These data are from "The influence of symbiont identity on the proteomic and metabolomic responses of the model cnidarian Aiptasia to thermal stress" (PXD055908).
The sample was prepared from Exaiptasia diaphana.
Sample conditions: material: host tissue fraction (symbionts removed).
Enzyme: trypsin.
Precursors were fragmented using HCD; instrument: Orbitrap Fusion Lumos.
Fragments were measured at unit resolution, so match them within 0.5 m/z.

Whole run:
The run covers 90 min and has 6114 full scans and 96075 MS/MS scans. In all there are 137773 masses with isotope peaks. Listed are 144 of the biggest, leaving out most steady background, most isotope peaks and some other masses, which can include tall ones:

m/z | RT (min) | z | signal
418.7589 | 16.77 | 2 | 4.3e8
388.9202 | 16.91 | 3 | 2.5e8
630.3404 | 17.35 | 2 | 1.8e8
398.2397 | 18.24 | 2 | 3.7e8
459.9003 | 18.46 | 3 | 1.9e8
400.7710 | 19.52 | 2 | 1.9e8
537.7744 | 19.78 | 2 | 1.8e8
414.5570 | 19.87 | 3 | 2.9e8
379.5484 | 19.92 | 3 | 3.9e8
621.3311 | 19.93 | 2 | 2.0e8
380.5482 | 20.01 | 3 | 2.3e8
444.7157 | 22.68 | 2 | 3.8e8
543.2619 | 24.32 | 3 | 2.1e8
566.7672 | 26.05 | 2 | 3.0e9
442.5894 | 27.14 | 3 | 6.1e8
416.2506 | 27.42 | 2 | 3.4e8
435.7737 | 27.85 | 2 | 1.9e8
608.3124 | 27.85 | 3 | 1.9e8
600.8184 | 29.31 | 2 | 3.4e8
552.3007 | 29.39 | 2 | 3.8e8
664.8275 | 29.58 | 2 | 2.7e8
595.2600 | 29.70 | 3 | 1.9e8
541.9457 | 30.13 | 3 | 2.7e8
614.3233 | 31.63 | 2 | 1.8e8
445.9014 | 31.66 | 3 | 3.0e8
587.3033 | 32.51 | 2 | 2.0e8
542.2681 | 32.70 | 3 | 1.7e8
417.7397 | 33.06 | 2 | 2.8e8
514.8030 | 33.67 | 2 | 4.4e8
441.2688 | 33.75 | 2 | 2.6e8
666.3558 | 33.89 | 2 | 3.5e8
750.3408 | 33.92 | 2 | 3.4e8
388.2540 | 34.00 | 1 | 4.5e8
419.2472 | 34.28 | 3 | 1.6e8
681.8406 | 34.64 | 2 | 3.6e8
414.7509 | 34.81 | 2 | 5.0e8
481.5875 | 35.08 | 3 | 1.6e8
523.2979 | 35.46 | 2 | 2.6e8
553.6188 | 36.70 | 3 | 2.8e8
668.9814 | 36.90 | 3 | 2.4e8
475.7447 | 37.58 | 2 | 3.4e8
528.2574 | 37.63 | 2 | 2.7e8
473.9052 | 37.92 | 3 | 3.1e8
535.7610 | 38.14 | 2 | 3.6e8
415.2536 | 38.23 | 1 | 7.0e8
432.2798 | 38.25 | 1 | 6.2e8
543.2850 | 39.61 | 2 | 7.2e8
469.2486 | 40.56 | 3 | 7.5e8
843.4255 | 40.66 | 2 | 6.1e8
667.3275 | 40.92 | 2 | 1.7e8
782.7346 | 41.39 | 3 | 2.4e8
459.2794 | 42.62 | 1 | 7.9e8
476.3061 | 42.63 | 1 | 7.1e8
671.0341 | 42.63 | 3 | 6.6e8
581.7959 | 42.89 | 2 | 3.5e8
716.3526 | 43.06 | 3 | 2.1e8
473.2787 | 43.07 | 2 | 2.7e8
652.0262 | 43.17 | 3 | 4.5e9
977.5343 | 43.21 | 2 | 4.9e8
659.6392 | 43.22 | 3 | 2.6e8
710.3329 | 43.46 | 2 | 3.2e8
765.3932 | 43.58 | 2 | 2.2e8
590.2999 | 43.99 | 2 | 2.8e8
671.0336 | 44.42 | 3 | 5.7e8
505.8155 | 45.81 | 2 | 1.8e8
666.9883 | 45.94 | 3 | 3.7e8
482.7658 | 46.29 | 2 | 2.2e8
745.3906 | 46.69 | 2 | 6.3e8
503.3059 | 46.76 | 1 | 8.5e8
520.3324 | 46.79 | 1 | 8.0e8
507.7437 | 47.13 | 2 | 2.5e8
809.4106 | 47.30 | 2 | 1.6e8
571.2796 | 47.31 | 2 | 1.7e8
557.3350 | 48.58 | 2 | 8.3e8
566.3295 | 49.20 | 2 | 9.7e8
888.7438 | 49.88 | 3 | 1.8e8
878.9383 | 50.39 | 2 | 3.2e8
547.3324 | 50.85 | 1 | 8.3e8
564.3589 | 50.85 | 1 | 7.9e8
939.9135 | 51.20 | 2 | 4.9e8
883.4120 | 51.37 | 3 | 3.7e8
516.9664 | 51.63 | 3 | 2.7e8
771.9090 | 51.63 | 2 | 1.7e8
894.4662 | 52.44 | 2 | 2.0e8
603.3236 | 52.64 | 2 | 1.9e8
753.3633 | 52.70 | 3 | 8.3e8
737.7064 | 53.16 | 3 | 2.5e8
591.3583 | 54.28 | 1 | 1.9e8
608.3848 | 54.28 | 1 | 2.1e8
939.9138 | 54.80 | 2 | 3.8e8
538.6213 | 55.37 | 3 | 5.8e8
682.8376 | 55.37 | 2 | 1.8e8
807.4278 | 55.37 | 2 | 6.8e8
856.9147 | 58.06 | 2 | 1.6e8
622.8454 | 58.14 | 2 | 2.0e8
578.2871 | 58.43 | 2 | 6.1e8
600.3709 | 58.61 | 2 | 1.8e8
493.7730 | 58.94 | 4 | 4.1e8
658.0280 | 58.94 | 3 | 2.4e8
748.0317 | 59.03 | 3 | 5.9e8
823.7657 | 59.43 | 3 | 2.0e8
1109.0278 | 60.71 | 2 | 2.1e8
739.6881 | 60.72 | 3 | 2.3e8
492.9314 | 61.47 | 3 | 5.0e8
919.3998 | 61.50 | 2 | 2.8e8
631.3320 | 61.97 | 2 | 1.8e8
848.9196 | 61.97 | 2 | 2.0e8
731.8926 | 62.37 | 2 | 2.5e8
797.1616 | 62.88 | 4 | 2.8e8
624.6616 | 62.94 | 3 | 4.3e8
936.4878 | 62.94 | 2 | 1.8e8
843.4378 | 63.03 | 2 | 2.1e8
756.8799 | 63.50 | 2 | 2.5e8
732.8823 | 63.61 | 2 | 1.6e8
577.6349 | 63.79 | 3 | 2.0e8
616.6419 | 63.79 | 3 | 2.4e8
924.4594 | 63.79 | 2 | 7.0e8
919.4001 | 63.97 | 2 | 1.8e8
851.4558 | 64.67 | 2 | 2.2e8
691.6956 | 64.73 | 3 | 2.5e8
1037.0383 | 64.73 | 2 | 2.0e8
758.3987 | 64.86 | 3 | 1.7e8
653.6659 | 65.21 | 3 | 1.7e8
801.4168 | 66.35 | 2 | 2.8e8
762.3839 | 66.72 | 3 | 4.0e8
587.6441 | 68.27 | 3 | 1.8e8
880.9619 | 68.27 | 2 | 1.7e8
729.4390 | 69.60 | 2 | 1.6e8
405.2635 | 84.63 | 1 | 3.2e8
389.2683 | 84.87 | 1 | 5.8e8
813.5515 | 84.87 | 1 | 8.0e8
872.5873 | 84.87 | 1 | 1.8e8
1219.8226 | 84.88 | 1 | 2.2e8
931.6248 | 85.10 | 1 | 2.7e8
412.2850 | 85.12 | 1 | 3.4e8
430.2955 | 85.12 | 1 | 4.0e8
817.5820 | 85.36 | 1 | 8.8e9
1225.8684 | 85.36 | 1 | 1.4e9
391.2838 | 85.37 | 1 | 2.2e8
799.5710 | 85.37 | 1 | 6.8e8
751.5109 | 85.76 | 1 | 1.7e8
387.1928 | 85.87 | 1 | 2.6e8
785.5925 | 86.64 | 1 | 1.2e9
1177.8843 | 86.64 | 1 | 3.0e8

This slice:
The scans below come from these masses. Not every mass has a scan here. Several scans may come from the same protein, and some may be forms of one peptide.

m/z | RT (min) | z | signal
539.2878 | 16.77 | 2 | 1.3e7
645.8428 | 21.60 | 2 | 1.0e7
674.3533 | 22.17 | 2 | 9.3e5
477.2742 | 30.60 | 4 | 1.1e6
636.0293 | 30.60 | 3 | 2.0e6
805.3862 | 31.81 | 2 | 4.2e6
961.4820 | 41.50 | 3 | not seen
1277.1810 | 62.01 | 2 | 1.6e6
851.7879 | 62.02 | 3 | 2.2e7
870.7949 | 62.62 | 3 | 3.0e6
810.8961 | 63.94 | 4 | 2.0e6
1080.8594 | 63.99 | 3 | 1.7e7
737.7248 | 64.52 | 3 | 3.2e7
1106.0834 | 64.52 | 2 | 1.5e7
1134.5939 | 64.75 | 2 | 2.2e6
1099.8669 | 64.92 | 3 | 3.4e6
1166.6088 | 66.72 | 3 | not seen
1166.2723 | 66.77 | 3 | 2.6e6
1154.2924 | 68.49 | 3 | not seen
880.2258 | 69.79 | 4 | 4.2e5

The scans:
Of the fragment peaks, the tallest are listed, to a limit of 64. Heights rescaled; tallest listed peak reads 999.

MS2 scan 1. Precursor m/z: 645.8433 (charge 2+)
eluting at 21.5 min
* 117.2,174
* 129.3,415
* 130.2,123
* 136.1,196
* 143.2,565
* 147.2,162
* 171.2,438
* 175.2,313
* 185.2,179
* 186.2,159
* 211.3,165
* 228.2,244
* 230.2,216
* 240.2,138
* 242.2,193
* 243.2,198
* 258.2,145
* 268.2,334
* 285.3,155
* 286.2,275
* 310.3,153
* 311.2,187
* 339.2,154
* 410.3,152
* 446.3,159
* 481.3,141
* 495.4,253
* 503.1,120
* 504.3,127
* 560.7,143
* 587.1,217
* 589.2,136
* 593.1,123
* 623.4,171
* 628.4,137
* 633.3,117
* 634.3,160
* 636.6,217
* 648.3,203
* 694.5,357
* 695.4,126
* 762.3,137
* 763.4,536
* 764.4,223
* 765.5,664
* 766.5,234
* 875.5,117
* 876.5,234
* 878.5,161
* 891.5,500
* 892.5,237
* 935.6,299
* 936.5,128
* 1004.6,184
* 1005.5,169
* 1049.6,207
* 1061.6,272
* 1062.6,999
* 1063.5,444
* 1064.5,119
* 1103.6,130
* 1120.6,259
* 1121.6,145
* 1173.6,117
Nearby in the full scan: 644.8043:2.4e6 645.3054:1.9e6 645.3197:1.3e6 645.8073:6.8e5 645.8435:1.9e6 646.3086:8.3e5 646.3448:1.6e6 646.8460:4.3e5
Match: AVANGLAAQGQYK
P(correct): 0.99
Explained peaks:
129.3  y1-H2O
136.1  imm Y
143.2  a2
147.2  y1
171.2  b2
242.2  b3
310.3  y2
339.2  b4-NH3
495.4  y4
623.4  y5
694.5  y6
695.4  y6 13C
765.5  y7
766.5  y7 13C
878.5  y8
935.6  y9
936.5  y9 13C
1049.6  y10
1103.6  y11-NH3
1120.6  y11
1121.6  y11 13C

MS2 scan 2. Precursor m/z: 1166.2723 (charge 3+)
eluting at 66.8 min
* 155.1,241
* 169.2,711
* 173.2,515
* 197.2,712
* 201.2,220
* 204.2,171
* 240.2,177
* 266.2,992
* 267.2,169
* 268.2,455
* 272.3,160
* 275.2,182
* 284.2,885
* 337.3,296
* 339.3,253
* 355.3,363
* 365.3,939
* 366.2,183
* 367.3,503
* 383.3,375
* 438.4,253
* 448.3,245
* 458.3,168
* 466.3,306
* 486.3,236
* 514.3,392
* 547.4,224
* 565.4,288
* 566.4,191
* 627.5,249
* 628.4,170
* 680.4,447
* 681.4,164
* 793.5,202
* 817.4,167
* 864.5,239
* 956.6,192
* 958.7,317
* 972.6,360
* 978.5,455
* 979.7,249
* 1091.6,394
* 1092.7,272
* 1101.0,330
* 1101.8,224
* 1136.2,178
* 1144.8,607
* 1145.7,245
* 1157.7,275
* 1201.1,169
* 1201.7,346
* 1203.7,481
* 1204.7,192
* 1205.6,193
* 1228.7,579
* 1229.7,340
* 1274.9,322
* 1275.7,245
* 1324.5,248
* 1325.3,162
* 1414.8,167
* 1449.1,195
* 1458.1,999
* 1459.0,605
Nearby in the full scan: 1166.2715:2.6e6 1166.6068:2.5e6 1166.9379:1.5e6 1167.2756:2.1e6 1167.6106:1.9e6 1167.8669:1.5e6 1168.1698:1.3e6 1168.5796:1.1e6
Match: TVPVSVPGIVFLSGGQSEEQASVHLNAINQYAGK
P(correct): 0.99
Explained peaks:
173.2  a2
201.2  b2
204.2  y2
275.2  y3
438.4  y4
466.3  b5-H2O
565.4  b6-H2O
566.4  y5
680.4  y6 or b7
793.5  y7
864.5  y8
972.6  y28³⁺
978.5  y9
979.7  y9 13C
1091.6  y10
1092.7  y10 13C
1101.0  y21²⁺
1144.8  y22²⁺
1201.1  y23²⁺
1203.7  b24²⁺
1228.7  y11
1229.7  y11 13C
1274.9  y24²⁺
1324.5  y25²⁺
1414.8  y13
1458.1  y28²⁺

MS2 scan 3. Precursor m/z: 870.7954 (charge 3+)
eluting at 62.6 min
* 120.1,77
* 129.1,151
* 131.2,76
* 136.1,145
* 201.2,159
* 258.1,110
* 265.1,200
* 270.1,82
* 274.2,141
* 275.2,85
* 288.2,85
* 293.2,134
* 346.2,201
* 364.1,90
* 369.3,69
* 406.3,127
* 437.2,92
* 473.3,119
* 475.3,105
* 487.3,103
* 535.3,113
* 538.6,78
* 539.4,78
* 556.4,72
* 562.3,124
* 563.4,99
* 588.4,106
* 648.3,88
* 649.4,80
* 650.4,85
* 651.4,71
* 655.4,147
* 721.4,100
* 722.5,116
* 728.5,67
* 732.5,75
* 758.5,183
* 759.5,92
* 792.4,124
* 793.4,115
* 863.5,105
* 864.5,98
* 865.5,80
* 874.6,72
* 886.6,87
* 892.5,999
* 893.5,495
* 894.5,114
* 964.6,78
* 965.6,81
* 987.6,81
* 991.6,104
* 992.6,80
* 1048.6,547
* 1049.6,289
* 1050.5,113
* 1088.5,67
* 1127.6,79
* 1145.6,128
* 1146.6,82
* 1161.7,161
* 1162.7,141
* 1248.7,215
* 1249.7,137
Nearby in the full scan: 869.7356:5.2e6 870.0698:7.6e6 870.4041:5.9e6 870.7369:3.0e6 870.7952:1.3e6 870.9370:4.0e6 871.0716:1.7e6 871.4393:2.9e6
Match: [+57.0215]-VDKGVVPLAGTLEEGTTQGLDGLAGR
P(correct): 0.25
Alternative assignments: VD[+57.0215]KGVVPLAGTLEEGTTQGLDGLAGR (confidence 0.05); other (confidence 0.70)
The site of the modification is ambiguous.
Explained peaks, assuming the first:
129.1  a1
473.3  y5
556.4  b5
588.4  y6
655.4  b6
758.5  y8
759.5  y8 13C
886.6  y9
965.6  a10
987.6  y10
1088.5  y11
1127.6  y12-H2O
1145.6  y12
1146.6  y12 13C

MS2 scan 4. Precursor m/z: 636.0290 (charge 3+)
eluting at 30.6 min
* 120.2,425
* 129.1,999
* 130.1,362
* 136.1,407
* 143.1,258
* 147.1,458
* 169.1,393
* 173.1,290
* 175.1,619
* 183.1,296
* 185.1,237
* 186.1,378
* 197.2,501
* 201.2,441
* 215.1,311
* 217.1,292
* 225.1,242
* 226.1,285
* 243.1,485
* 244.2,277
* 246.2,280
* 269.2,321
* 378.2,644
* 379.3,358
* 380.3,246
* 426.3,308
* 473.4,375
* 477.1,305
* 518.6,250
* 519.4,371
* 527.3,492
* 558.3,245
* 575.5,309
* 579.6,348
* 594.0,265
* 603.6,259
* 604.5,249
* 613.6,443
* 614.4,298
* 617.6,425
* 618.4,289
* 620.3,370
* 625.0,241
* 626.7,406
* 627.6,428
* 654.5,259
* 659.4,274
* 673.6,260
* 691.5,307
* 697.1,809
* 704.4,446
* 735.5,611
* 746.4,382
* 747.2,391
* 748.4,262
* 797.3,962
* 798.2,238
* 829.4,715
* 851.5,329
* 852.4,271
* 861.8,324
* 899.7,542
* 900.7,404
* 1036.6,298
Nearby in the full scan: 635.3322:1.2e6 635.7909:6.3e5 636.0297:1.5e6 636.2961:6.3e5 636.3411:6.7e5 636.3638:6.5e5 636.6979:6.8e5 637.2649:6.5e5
Match: ANGATVSVGIHPSKVEIVK
P(correct): 0.99
Explained peaks:
129.1  y1-H2O
147.1  y1
186.1  b2
215.1  a3
225.1  b3-H2O
226.1  b3-NH3
243.1  b3
246.2  y2
575.5  y10²⁺
697.1  y13²⁺
746.4  y14²⁺
797.3  y15²⁺
899.7  y8
1036.6  y9

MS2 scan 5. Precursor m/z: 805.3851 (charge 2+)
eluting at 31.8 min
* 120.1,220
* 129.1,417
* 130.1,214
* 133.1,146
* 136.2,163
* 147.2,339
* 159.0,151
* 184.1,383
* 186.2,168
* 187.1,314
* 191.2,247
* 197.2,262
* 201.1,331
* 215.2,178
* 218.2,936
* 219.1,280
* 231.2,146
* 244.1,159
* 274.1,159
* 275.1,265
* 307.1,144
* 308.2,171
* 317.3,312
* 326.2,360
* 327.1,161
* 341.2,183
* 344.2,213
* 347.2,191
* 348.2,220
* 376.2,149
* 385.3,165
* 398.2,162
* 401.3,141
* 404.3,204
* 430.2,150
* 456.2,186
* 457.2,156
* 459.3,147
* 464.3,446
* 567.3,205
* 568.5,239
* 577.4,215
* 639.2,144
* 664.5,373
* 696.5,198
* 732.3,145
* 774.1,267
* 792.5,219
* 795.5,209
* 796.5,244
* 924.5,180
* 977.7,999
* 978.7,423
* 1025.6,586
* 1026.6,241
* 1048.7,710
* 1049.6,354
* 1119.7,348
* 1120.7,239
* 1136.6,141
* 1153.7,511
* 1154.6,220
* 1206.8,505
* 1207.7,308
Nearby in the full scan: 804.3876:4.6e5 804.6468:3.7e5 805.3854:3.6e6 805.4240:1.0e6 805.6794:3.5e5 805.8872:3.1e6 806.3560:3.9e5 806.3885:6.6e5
Match: GC[+57.0215]GESAAGQQSLFVAK
P(correct): 0.99
Explained peaks:
120.1  imm F
129.1  y1-H2O
147.2  y1
218.2  b2 or y2
275.1  b3
317.3  y3
376.2  a4
404.3  b4
464.3  y4
577.4  y5
664.5  y6
792.5  y7
796.5  p-H2O²⁺
977.7  y9
978.7  y9 13C
1048.7  y10
1049.6  y10 13C
1119.7  y11
1120.7  y11 13C
1206.8  y12
1207.7  y12 13C

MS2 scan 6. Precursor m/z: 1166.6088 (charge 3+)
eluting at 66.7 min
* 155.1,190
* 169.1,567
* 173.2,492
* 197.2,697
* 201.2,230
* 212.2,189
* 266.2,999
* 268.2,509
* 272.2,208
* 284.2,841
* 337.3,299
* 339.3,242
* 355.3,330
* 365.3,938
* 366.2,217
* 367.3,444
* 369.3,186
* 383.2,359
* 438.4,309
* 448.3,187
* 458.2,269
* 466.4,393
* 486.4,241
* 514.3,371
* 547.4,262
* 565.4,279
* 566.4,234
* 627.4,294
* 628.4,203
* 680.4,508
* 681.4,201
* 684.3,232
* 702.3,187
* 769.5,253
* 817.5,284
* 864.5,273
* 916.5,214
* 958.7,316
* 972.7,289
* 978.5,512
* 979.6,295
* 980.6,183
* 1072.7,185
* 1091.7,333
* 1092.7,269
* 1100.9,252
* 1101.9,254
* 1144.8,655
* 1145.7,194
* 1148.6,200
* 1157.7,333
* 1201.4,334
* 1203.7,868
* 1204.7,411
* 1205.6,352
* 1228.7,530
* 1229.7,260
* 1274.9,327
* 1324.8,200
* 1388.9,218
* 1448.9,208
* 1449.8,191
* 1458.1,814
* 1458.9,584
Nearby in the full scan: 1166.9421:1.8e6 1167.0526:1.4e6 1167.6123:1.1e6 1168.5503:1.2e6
Match: TVPVSVPGIVFLSGGQSEEQASVHLNAINQYAGK with an M+1 precursor
P(correct): 0.90
Explained peaks:
173.2  a2
201.2  b2
369.3  a4 or b8²⁺
438.4  y4
565.4  b6-H2O
680.4  y6 or b7
864.5  y8
978.5  y9
979.6  y9 13C
1072.7  y20²⁺
1091.7  y10
1092.7  y10 13C
1100.9  y21²⁺
1144.8  y22²⁺
1201.4  y23²⁺
1203.7  b24²⁺
1228.7  y11
1229.7  y11 13C
1274.9  y24²⁺
1448.9  y28-H2O²⁺
1458.1  y28²⁺

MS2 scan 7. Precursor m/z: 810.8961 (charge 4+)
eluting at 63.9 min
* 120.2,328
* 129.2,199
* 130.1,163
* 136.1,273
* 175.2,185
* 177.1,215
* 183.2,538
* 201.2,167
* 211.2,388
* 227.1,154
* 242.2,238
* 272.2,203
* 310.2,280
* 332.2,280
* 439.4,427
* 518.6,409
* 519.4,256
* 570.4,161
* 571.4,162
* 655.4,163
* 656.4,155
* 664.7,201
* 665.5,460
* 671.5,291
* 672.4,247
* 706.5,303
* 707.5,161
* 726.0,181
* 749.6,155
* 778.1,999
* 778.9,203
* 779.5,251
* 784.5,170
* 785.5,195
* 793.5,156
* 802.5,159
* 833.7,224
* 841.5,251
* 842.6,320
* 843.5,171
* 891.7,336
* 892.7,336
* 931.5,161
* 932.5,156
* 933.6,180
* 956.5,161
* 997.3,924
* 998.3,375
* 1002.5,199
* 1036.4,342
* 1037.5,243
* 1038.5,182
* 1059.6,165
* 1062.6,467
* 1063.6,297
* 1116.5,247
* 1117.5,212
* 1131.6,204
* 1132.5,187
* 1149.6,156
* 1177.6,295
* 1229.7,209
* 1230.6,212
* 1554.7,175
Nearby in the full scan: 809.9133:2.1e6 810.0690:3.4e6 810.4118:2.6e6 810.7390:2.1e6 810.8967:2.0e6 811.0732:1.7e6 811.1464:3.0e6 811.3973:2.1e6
Match: YATIC[+57.0215]QQNGLVPIVEPEVLC[+57.0215]DGEHTLER
P(correct): 0.99
Explained peaks:
136.1  imm Y
175.2  y1
518.6  y4
655.4  y5
778.1  y13²⁺
779.5  b14²⁺
784.5  y6
841.5  y7
842.6  y14²⁺
891.7  y15²⁺
892.7  b16²⁺
931.5  y24³⁺
956.5  y8
997.3  y17²⁺
1036.4  b9
1037.5  b9 13C
1116.5  y9
1117.5  y9 13C
1131.6  b10-H2O or y20²⁺
1149.6  b10
1229.7  y10
1230.6  b11-H2O
1554.7  y13

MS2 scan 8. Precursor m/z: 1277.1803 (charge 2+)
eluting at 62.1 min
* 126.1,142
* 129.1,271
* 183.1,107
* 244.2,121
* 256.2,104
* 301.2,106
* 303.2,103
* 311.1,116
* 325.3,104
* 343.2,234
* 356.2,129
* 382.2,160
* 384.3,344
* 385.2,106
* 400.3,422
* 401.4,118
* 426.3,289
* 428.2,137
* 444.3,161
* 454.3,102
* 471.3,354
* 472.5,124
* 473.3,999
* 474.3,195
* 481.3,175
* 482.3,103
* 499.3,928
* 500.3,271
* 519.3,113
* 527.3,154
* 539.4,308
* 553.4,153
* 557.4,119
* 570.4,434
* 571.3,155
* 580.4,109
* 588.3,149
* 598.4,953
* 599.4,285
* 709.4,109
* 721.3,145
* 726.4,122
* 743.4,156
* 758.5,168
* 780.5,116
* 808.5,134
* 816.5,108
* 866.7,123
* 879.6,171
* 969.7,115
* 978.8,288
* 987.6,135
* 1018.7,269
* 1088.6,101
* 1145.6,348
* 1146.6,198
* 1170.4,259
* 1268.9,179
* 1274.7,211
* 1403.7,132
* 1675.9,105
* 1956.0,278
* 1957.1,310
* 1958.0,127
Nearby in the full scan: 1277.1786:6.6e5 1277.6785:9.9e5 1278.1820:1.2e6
Match: VDKGVVPLAGTLEEGTTQGLDGLAGR
P(correct): 0.99
Explained peaks:
303.2  y3
325.3  b3-H2O
343.2  b3
382.2  b4-H2O
400.3  b4
401.4  b4 13C
471.3  a5
473.3  y5
474.3  y5 13C
481.3  b5-H2O
499.3  b5
500.3  b5 13C
570.4  a6
580.4  b6-H2O
588.3  y6
598.4  b6
599.4  b6 13C
758.5  y8
780.5  a8
808.5  b8
879.6  b9
978.8  y20²⁺
987.6  y10
1088.6  y11
1145.6  y12
1146.6  y12 13C
1170.4  y24²⁺
1274.7  y13
1403.7  y14
1956.0  y20
1957.1  y20 13C

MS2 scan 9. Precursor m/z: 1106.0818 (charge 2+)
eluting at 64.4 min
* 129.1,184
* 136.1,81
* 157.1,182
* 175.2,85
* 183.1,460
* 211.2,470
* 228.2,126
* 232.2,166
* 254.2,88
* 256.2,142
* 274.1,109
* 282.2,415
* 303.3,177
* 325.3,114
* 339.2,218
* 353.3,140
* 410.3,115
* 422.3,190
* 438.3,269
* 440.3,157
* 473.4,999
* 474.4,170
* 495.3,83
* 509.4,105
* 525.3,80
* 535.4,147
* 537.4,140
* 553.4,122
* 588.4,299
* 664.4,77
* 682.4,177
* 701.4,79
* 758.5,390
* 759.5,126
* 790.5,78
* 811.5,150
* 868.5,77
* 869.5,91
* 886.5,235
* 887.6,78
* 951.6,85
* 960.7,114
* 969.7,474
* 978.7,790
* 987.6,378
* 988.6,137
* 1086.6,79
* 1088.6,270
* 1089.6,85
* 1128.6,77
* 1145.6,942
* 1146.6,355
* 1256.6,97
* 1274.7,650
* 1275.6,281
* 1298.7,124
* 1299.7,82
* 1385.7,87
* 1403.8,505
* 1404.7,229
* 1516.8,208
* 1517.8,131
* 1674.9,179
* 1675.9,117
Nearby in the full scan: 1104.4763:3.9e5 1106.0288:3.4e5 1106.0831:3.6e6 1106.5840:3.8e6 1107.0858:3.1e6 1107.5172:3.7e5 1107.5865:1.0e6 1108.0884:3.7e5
Against scan 8, the neutral mass is about 342.20 Da lighter. The peaks in common include that scan's y6, y8, y10, y11, y12, y13, y14 and y20²⁺. Shifted by that mass: that scan's b5 to 157.1 (b2 here), b6 to 256.2 (b3 here), b9 to 537.4 (b6 here).
Match: GVVPLAGTLEEGTTQGLDGLAGR
P(correct): 0.99
Explained peaks:
129.1  a2
157.1  b2
175.2  y1
228.2  a3
232.2  y2
256.2  b3
303.3  y3
325.3  a4
353.3  b4
438.3  a5
473.4  y5
474.4  y5 13C
509.4  a6
537.4  b6
588.4  y6
701.4  y7
758.5  y8
759.5  y8 13C
790.5  b9-H2O
868.5  y9-H2O
869.5  y9-NH3
886.5  y9
887.6  y9 13C
969.7  y20-H2O²⁺
978.7  y20²⁺
987.6  y10
988.6  y10 13C
1088.6  y11
1089.6  y11 13C
1128.6  y12-NH3
1145.6  y12
1146.6  y12 13C
1256.6  y13-H2O
1274.7  y13
1275.6  y13 13C
1385.7  y14-H2O
1403.8  y14
1404.7  y14 13C
1516.8  y15
1517.8  y15 13C
1674.9  y17
1675.9  y17 13C

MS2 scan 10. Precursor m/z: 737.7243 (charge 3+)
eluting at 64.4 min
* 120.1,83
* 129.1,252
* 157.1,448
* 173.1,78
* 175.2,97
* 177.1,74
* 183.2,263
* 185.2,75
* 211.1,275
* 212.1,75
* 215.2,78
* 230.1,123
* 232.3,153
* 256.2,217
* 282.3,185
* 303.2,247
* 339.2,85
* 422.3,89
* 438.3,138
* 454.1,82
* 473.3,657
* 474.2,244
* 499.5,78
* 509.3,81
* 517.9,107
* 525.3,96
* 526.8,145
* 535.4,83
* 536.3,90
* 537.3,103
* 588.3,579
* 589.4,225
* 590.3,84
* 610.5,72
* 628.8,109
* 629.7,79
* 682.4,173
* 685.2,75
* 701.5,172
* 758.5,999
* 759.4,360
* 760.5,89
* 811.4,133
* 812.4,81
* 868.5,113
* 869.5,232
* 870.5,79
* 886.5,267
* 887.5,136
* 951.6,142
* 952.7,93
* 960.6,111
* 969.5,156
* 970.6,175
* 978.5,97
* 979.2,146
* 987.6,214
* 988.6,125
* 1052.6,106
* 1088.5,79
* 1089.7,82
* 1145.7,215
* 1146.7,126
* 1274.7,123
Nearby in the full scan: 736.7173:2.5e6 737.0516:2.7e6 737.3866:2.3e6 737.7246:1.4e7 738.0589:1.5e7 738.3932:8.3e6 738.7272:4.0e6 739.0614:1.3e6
Same neutral mass as scan 9, in a different charge state and at about the same time. Shared peaks include scan 9's y7, y8, y9, y10, y11, y12, y13 and y20²⁺.
Match: GVVPLAGTLEEGTTQGLDGLAGR
P(correct): 0.99
Explained peaks:
129.1  a2
157.1  b2
175.2  y1
177.1  b4²⁺
215.2  y2-NH3
232.3  y2
256.2  b3
303.2  y3
473.3  y5
474.2  y5 13C
537.3  b6
588.3  y6
589.4  y6 13C
701.5  y7
758.5  y8
759.4  y8 13C
868.5  y9-H2O
869.5  y9-NH3
870.5  y9-NH3 13C
886.5  y9
887.5  y9 13C
969.5  y10-H2O or y20-H2O²⁺
970.6  y10-NH3
978.5  y20²⁺
987.6  y10
988.6  y10 13C
1088.5  y11
1145.7  y12
1146.7  y12 13C
1274.7  y13

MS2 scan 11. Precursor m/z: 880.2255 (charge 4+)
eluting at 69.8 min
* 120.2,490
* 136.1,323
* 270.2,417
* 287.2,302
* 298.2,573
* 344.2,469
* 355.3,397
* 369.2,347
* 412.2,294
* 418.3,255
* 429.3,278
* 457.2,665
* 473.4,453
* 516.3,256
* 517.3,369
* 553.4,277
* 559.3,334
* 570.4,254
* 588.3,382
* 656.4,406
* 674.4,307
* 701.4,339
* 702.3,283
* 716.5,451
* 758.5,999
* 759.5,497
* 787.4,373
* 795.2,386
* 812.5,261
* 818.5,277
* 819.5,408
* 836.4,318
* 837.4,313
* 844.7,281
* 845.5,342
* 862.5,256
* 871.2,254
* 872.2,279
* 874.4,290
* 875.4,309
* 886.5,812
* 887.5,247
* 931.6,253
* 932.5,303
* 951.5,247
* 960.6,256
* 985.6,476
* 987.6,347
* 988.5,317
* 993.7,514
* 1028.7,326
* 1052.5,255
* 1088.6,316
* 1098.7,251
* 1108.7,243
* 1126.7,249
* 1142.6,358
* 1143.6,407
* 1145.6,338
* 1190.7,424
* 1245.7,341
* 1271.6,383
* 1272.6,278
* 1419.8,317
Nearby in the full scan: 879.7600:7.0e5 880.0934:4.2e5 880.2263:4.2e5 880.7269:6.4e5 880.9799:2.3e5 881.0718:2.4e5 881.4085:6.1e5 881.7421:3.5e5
Compared with scan 8, the neutral mass is about 964.53 Da heavier. Shared peaks include scan 8's y5, y6, y8, y10, y11 and y12.
Match: [+57.0215]-DNGIIPGIKVDKGVVPLAGTLEEGTTQGLDGLAGR
P(correct): 0.65
Alternative assignments: D[+57.0215]NGIIPGIKVDKGVVPLAGTLEEGTTQGLDGLAGR (confidence 0.05); other (confidence 0.30)
The site of the modification is ambiguous.
Explained peaks, assuming the first:
287.2  b2
344.2  b3
429.3  a4
457.2  b4
473.4  y5
570.4  b5
588.3  y6
701.4  y7
758.5  y8
759.5  y8 13C
844.7  b25³⁺
886.5  y9
887.5  y9 13C
932.5  y28³⁺
951.5  y29³⁺ or b19²⁺
987.6  y10
1088.6  y11
1145.6  y12

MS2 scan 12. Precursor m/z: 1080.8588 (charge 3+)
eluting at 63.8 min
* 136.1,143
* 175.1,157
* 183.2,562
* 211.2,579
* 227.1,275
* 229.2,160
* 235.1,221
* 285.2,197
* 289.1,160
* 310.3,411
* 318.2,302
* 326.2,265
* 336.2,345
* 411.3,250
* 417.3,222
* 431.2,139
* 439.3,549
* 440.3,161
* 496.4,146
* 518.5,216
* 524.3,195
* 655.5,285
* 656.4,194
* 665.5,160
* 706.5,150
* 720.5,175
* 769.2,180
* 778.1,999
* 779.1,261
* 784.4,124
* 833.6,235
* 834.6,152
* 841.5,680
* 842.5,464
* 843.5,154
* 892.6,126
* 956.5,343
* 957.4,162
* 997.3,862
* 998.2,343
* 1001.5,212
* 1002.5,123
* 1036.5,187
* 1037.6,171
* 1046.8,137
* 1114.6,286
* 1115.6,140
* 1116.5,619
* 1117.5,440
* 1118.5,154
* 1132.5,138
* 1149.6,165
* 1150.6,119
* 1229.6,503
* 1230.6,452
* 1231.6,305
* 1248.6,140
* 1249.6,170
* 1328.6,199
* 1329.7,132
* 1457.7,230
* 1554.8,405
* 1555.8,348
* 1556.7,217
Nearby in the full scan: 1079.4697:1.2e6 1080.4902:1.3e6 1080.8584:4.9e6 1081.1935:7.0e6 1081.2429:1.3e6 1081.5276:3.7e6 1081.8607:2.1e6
The same neutral mass as scan 7, at another charge and at about the same time. Recurring here: scan 7's y6, y7, y8, y9, y10, y13, y13²⁺ and y17²⁺.
Match: YATIC[+57.0215]QQNGLVPIVEPEVLC[+57.0215]DGEHTLER
P(correct): 0.99
Explained peaks:
136.1  imm Y
175.1  y1
235.1  b2
318.2  b3-H2O
336.2  b3
417.3  y3
431.2  b4-H2O
655.5  y5
778.1  y13²⁺
784.4  y6
833.6  y14-H2O²⁺
841.5  y7
892.6  b16²⁺
956.5  y8
957.4  y8 13C
997.3  y17²⁺
1036.5  b9
1046.8  y18²⁺
1116.5  y9
1117.5  y9 13C
1132.5  b10-NH3
1149.6  b10
1150.6  b10 13C
1229.6  y10
1230.6  y10 13C
1248.6  b11
1328.6  y11
1329.7  y11 13C
1457.7  y12
1554.8  y13
1555.8  y13 13C

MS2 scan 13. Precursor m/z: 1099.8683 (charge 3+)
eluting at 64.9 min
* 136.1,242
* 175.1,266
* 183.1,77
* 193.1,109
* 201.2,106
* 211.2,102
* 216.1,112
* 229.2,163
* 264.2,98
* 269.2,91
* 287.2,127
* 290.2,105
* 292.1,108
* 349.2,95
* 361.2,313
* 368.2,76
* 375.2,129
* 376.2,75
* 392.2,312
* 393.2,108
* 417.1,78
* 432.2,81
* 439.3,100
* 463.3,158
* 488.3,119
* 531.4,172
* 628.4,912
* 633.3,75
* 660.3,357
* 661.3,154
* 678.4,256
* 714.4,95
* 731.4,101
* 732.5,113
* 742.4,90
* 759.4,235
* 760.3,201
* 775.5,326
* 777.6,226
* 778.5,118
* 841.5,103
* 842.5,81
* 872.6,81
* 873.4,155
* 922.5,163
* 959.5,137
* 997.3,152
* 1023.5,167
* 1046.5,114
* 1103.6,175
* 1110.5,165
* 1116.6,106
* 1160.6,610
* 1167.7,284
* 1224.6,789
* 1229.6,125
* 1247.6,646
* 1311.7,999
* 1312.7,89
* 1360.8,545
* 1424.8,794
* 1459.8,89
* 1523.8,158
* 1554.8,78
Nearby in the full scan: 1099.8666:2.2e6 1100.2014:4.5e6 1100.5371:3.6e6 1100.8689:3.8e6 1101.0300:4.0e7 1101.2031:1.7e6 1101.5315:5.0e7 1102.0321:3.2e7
Match: [+57.0215]-YATIC[+57.0215]QQNGLVPIVEPEVLC[+57.0215]DGEHTLER
P(correct): 0.35
Alternative assignments: other (confidence 0.65)
Explained peaks:
136.1  imm Y
175.1  y1
193.1  a1
264.2  a2
287.2  y2-NH3
292.1  b2
375.2  b3-H2O
417.1  y3
488.3  b4-H2O
841.5  y7
872.6  b15²⁺
922.5  b7
997.3  y17²⁺
1046.5  y18²⁺
1116.6  y9
1229.6  y10
1311.7  y11-NH3
1312.7  y11-NH3 13C
1554.8  y13

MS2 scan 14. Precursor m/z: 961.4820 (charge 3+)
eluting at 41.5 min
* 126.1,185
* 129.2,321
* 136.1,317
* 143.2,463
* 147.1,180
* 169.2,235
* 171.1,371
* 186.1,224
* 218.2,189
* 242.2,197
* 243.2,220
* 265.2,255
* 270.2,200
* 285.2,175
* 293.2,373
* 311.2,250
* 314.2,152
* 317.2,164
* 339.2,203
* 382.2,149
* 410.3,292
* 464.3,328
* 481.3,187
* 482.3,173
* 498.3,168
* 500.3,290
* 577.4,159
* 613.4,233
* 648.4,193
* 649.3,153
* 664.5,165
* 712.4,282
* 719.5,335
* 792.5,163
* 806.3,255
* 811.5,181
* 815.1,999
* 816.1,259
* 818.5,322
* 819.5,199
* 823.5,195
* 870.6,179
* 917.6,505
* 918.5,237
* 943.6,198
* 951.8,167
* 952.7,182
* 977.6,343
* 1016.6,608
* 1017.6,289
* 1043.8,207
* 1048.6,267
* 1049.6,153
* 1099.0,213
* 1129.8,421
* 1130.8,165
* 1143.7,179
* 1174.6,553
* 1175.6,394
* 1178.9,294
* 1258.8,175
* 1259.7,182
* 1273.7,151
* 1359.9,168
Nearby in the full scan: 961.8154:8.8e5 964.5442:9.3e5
Match: AVANGLAAQGQYKGC[+57.0215]GESAAGQQSLFVAK with an M+1 precursor
P(correct): 0.90
Explained peaks:
129.2  y1-H2O
136.1  imm Y
143.2  a2
147.1  y1
171.1  b2
218.2  y2
242.2  b3
317.2  y3
339.2  b4-NH3
464.3  y4
498.3  a6
577.4  y5
664.5  y6
792.5  y7
917.6  b19²⁺
977.6  y9
1043.8  y20²⁺
1048.6  y10
1049.6  y10 13C
1178.9  y23²⁺

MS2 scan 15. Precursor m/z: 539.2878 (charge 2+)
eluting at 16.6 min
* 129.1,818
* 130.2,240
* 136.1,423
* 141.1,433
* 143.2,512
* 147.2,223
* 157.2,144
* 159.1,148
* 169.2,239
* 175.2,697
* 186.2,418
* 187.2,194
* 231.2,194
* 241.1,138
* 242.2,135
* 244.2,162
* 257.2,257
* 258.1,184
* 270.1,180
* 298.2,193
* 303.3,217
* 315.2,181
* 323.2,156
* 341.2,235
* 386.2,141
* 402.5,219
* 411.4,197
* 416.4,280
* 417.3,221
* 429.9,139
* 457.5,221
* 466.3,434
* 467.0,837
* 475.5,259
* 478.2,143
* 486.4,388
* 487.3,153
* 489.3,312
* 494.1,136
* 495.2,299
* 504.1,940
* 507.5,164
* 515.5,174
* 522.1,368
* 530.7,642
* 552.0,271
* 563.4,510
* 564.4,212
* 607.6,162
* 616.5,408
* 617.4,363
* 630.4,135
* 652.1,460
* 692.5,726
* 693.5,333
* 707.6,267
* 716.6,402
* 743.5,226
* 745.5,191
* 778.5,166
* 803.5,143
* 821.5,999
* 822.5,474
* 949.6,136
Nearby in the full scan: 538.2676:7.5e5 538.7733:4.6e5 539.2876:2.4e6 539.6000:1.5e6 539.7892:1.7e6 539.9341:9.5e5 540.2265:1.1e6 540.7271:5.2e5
Match: AGQEEFLKR
P(correct): 0.99
Explained peaks:
129.1  b2
157.2  y1-H2O
175.2  y1
257.2  b3
303.3  y2
386.2  b4
411.4  y6²⁺
416.4  y3
475.5  y7²⁺
504.1  y8²⁺
530.7  p-H2O²⁺
563.4  y4
564.4  y4 13C
692.5  y5
693.5  y5 13C
803.5  y6-H2O
821.5  y6
822.5  y6 13C
949.6  y7

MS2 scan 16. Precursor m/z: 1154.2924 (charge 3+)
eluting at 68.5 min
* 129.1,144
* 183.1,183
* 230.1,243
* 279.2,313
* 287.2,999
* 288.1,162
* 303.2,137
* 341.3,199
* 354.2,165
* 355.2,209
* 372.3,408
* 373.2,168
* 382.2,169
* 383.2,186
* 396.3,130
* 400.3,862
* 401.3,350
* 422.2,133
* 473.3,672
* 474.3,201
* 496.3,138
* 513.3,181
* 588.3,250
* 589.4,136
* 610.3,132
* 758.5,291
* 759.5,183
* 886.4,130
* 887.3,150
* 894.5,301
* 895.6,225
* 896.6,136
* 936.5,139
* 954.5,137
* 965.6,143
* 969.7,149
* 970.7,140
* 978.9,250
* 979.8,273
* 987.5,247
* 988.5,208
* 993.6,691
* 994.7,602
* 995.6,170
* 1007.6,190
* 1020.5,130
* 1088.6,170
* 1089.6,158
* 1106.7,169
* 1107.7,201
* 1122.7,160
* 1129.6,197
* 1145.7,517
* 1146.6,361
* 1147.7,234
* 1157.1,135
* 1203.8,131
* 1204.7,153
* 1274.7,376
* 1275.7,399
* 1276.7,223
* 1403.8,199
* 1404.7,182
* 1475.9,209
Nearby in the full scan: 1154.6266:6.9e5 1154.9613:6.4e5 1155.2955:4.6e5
Against scan 8, the neutral mass is about 907.51 Da heavier. The peaks in common include that scan's y6, y8, y10, y11, y12, y13, y14 and y20²⁺.
Match: DNGIIPGIKVDKGVVPLAGTLEEGTTQGLDGLAGR
P(correct): 0.99
Explained peaks:
230.1  b2
287.2  b3
303.2  y3
372.3  a4
382.2  b4-H2O
383.2  b4-NH3
400.3  b4
473.3  y5
474.3  y5 13C
496.3  b5-NH3
513.3  b5
588.3  y6
610.3  b6
758.5  y8
759.5  y8 13C
886.4  y9
894.5  b18²⁺ or y27³⁺
969.7  y20-H2O²⁺
978.9  y20²⁺
987.5  y10
1007.6  b10
1088.6  y11
1122.7  b11
1145.7  y12
1146.6  y12 13C
1274.7  y13
1403.8  y14
1404.7  y14 13C

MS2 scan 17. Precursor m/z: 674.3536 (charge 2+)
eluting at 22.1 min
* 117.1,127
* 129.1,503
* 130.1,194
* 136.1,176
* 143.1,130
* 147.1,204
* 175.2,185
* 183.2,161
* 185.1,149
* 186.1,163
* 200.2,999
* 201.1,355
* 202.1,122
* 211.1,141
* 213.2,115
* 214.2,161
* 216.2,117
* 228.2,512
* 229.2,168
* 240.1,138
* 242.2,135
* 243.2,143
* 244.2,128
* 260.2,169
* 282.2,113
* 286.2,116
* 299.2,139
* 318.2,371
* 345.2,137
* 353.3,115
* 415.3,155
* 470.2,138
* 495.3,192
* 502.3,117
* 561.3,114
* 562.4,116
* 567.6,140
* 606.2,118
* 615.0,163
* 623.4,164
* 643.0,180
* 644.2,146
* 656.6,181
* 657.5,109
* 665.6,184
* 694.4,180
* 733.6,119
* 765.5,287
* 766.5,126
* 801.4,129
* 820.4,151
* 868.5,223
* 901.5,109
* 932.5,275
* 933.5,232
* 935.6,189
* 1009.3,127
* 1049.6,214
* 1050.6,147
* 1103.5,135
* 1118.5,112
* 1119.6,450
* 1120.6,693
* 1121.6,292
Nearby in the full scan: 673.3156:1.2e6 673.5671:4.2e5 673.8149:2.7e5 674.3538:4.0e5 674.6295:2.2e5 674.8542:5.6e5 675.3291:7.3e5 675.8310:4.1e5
Match: [+57.0215]-AVANGLAAQGQYK
P(correct): 0.50
Alternative assignments: other (confidence 0.50)
Explained peaks:
129.1  b1
136.1  imm Y
147.1  y1
200.2  a2
228.2  b2
299.2  b3
470.2  b5
495.3  y4
623.4  y5
665.6  p-H2O²⁺
694.4  y6
765.5  y7
766.5  y7 13C
935.6  y9
1049.6  y10
1050.6  y10 13C
1120.6  y11
1121.6  y11 13C

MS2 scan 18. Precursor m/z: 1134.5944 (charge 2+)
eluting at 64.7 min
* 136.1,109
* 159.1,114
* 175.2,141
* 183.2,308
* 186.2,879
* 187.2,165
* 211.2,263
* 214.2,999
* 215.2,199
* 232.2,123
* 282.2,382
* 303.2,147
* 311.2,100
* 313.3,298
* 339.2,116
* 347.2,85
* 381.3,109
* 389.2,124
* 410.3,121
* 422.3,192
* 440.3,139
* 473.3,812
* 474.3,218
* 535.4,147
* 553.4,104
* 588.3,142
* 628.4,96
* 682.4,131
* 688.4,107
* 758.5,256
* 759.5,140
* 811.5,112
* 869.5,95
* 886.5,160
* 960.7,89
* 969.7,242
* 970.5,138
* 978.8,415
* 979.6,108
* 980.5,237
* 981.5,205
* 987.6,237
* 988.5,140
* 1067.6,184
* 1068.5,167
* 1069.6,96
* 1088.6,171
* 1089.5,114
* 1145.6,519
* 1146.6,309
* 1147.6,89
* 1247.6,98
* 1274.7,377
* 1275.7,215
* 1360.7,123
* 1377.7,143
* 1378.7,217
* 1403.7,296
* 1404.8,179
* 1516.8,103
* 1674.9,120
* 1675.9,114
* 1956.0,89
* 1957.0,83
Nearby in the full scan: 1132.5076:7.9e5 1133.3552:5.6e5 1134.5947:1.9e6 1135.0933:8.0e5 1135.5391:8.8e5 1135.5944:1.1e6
Relative to scan 10, the neutral mass is about 57.02 Da heavier. Shared peaks include scan 10's y6, y8, y9, y10, y11, y12, y13 and y20²⁺. Shifted by that mass: that scan's b2 to 214.2, b3 to 313.3.
Match: [+57.0215]-GVVPLAGTLEEGTTQGLDGLAGR
P(correct): 0.65
Alternative assignments: other (confidence 0.35)
Explained peaks:
175.2  y1
186.2  a2
214.2  b2
232.2  y2
303.2  y3
313.3  b3
410.3  b4
473.3  y5
474.3  y5 13C
588.3  y6
758.5  y8
759.5  y8 13C
869.5  y9-NH3
886.5  y9
978.8  y20²⁺
987.6  y10
988.5  y10 13C
1088.6  y11
1089.5  y11 13C
1145.6  y12
1146.6  y12 13C
1274.7  y13
1275.7  y13 13C
1403.7  y14
1404.8  y14 13C
1516.8  y15
1674.9  y17
1675.9  y17 13C
1956.0  y20
1957.0  y20 13C

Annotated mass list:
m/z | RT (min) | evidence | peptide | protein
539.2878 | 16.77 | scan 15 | AGQEEFLKR | Fructose-bisphosphate aldolase (A0A913WT73)
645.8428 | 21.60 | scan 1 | AVANGLAAQGQYK | Fructose-bisphosphate aldolase (A0A913WT73)
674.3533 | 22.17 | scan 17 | [+57.0215]-AVANGLAAQGQYK (only a guess) | Fructose-bisphosphate aldolase (A0A913WT73), if the peptide is right
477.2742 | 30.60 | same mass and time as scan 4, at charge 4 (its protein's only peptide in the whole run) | ANGATVSVGIHPSKVEIVK | KOW domain-containing protein (A0A913WPS7) (rests on one peptide)
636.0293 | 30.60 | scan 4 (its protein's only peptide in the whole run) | ANGATVSVGIHPSKVEIVK | KOW domain-containing protein (A0A913WPS7) (rests on one peptide)
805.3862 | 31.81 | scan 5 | GC[+57.0215]GESAAGQQSLFVAK | Fructose-bisphosphate aldolase (A0A913WT73)
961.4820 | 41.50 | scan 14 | AVANGLAAQGQYKGC[+57.0215]GESAAGQQSLFVAK with an M+1 precursor | Fructose-bisphosphate aldolase (A0A913WT73)
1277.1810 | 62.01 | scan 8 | VDKGVVPLAGTLEEGTTQGLDGLAGR | Fructose-bisphosphate aldolase (A0A913WT73)
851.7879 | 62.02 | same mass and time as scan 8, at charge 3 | VDKGVVPLAGTLEEGTTQGLDGLAGR | Fructose-bisphosphate aldolase (A0A913WT73)
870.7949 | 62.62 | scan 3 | [+57.0215]-VDKGVVPLAGTLEEGTTQGLDGLAGR (only a guess) | Fructose-bisphosphate aldolase (A0A913WT73), if the peptide is right
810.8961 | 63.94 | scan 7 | YATIC[+57.0215]QQNGLVPIVEPEVLC[+57.0215]DGEHTLER | Fructose-bisphosphate aldolase (A0A913WT73)
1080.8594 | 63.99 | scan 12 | YATIC[+57.0215]QQNGLVPIVEPEVLC[+57.0215]DGEHTLER | Fructose-bisphosphate aldolase (A0A913WT73)
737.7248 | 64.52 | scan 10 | GVVPLAGTLEEGTTQGLDGLAGR | Fructose-bisphosphate aldolase (A0A913WT73)
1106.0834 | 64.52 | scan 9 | GVVPLAGTLEEGTTQGLDGLAGR | Fructose-bisphosphate aldolase (A0A913WT73)
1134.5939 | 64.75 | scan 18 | [+57.0215]-GVVPLAGTLEEGTTQGLDGLAGR (uncertain) | Fructose-bisphosphate aldolase (A0A913WT73), if the peptide is right
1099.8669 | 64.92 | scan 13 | [+57.0215]-YATIC[+57.0215]QQNGLVPIVEPEVLC[+57.0215]DGEHTLER (only a guess) | Fructose-bisphosphate aldolase (A0A913WT73), if the peptide is right
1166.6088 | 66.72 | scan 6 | TVPVSVPGIVFLSGGQSEEQASVHLNAINQYAGK with an M+1 precursor | Fructose-bisphosphate aldolase (A0A913WT73)
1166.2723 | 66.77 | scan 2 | TVPVSVPGIVFLSGGQSEEQASVHLNAINQYAGK | Fructose-bisphosphate aldolase (A0A913WT73)
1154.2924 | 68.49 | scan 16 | DNGIIPGIKVDKGVVPLAGTLEEGTTQGLDGLAGR | Fructose-bisphosphate aldolase (A0A913WT73)
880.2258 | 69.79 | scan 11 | [+57.0215]-DNGIIPGIKVDKGVVPLAGTLEEGTTQGLDGLAGR (uncertain) | Fructose-bisphosphate aldolase (A0A913WT73), if the peptide is right

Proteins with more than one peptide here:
- Scans 1, 2, 5, 6, 7, 8, 9, 10, 12, 14, 15 and 16: 9 peptides of Fructose-bisphosphate aldolase (A0A913WT73). These scans cover residues 97-131, 171-198, 257-290 and 320-357 of its 360 residues. Scans 3, 11, 13, 17 and 18 may belong here too.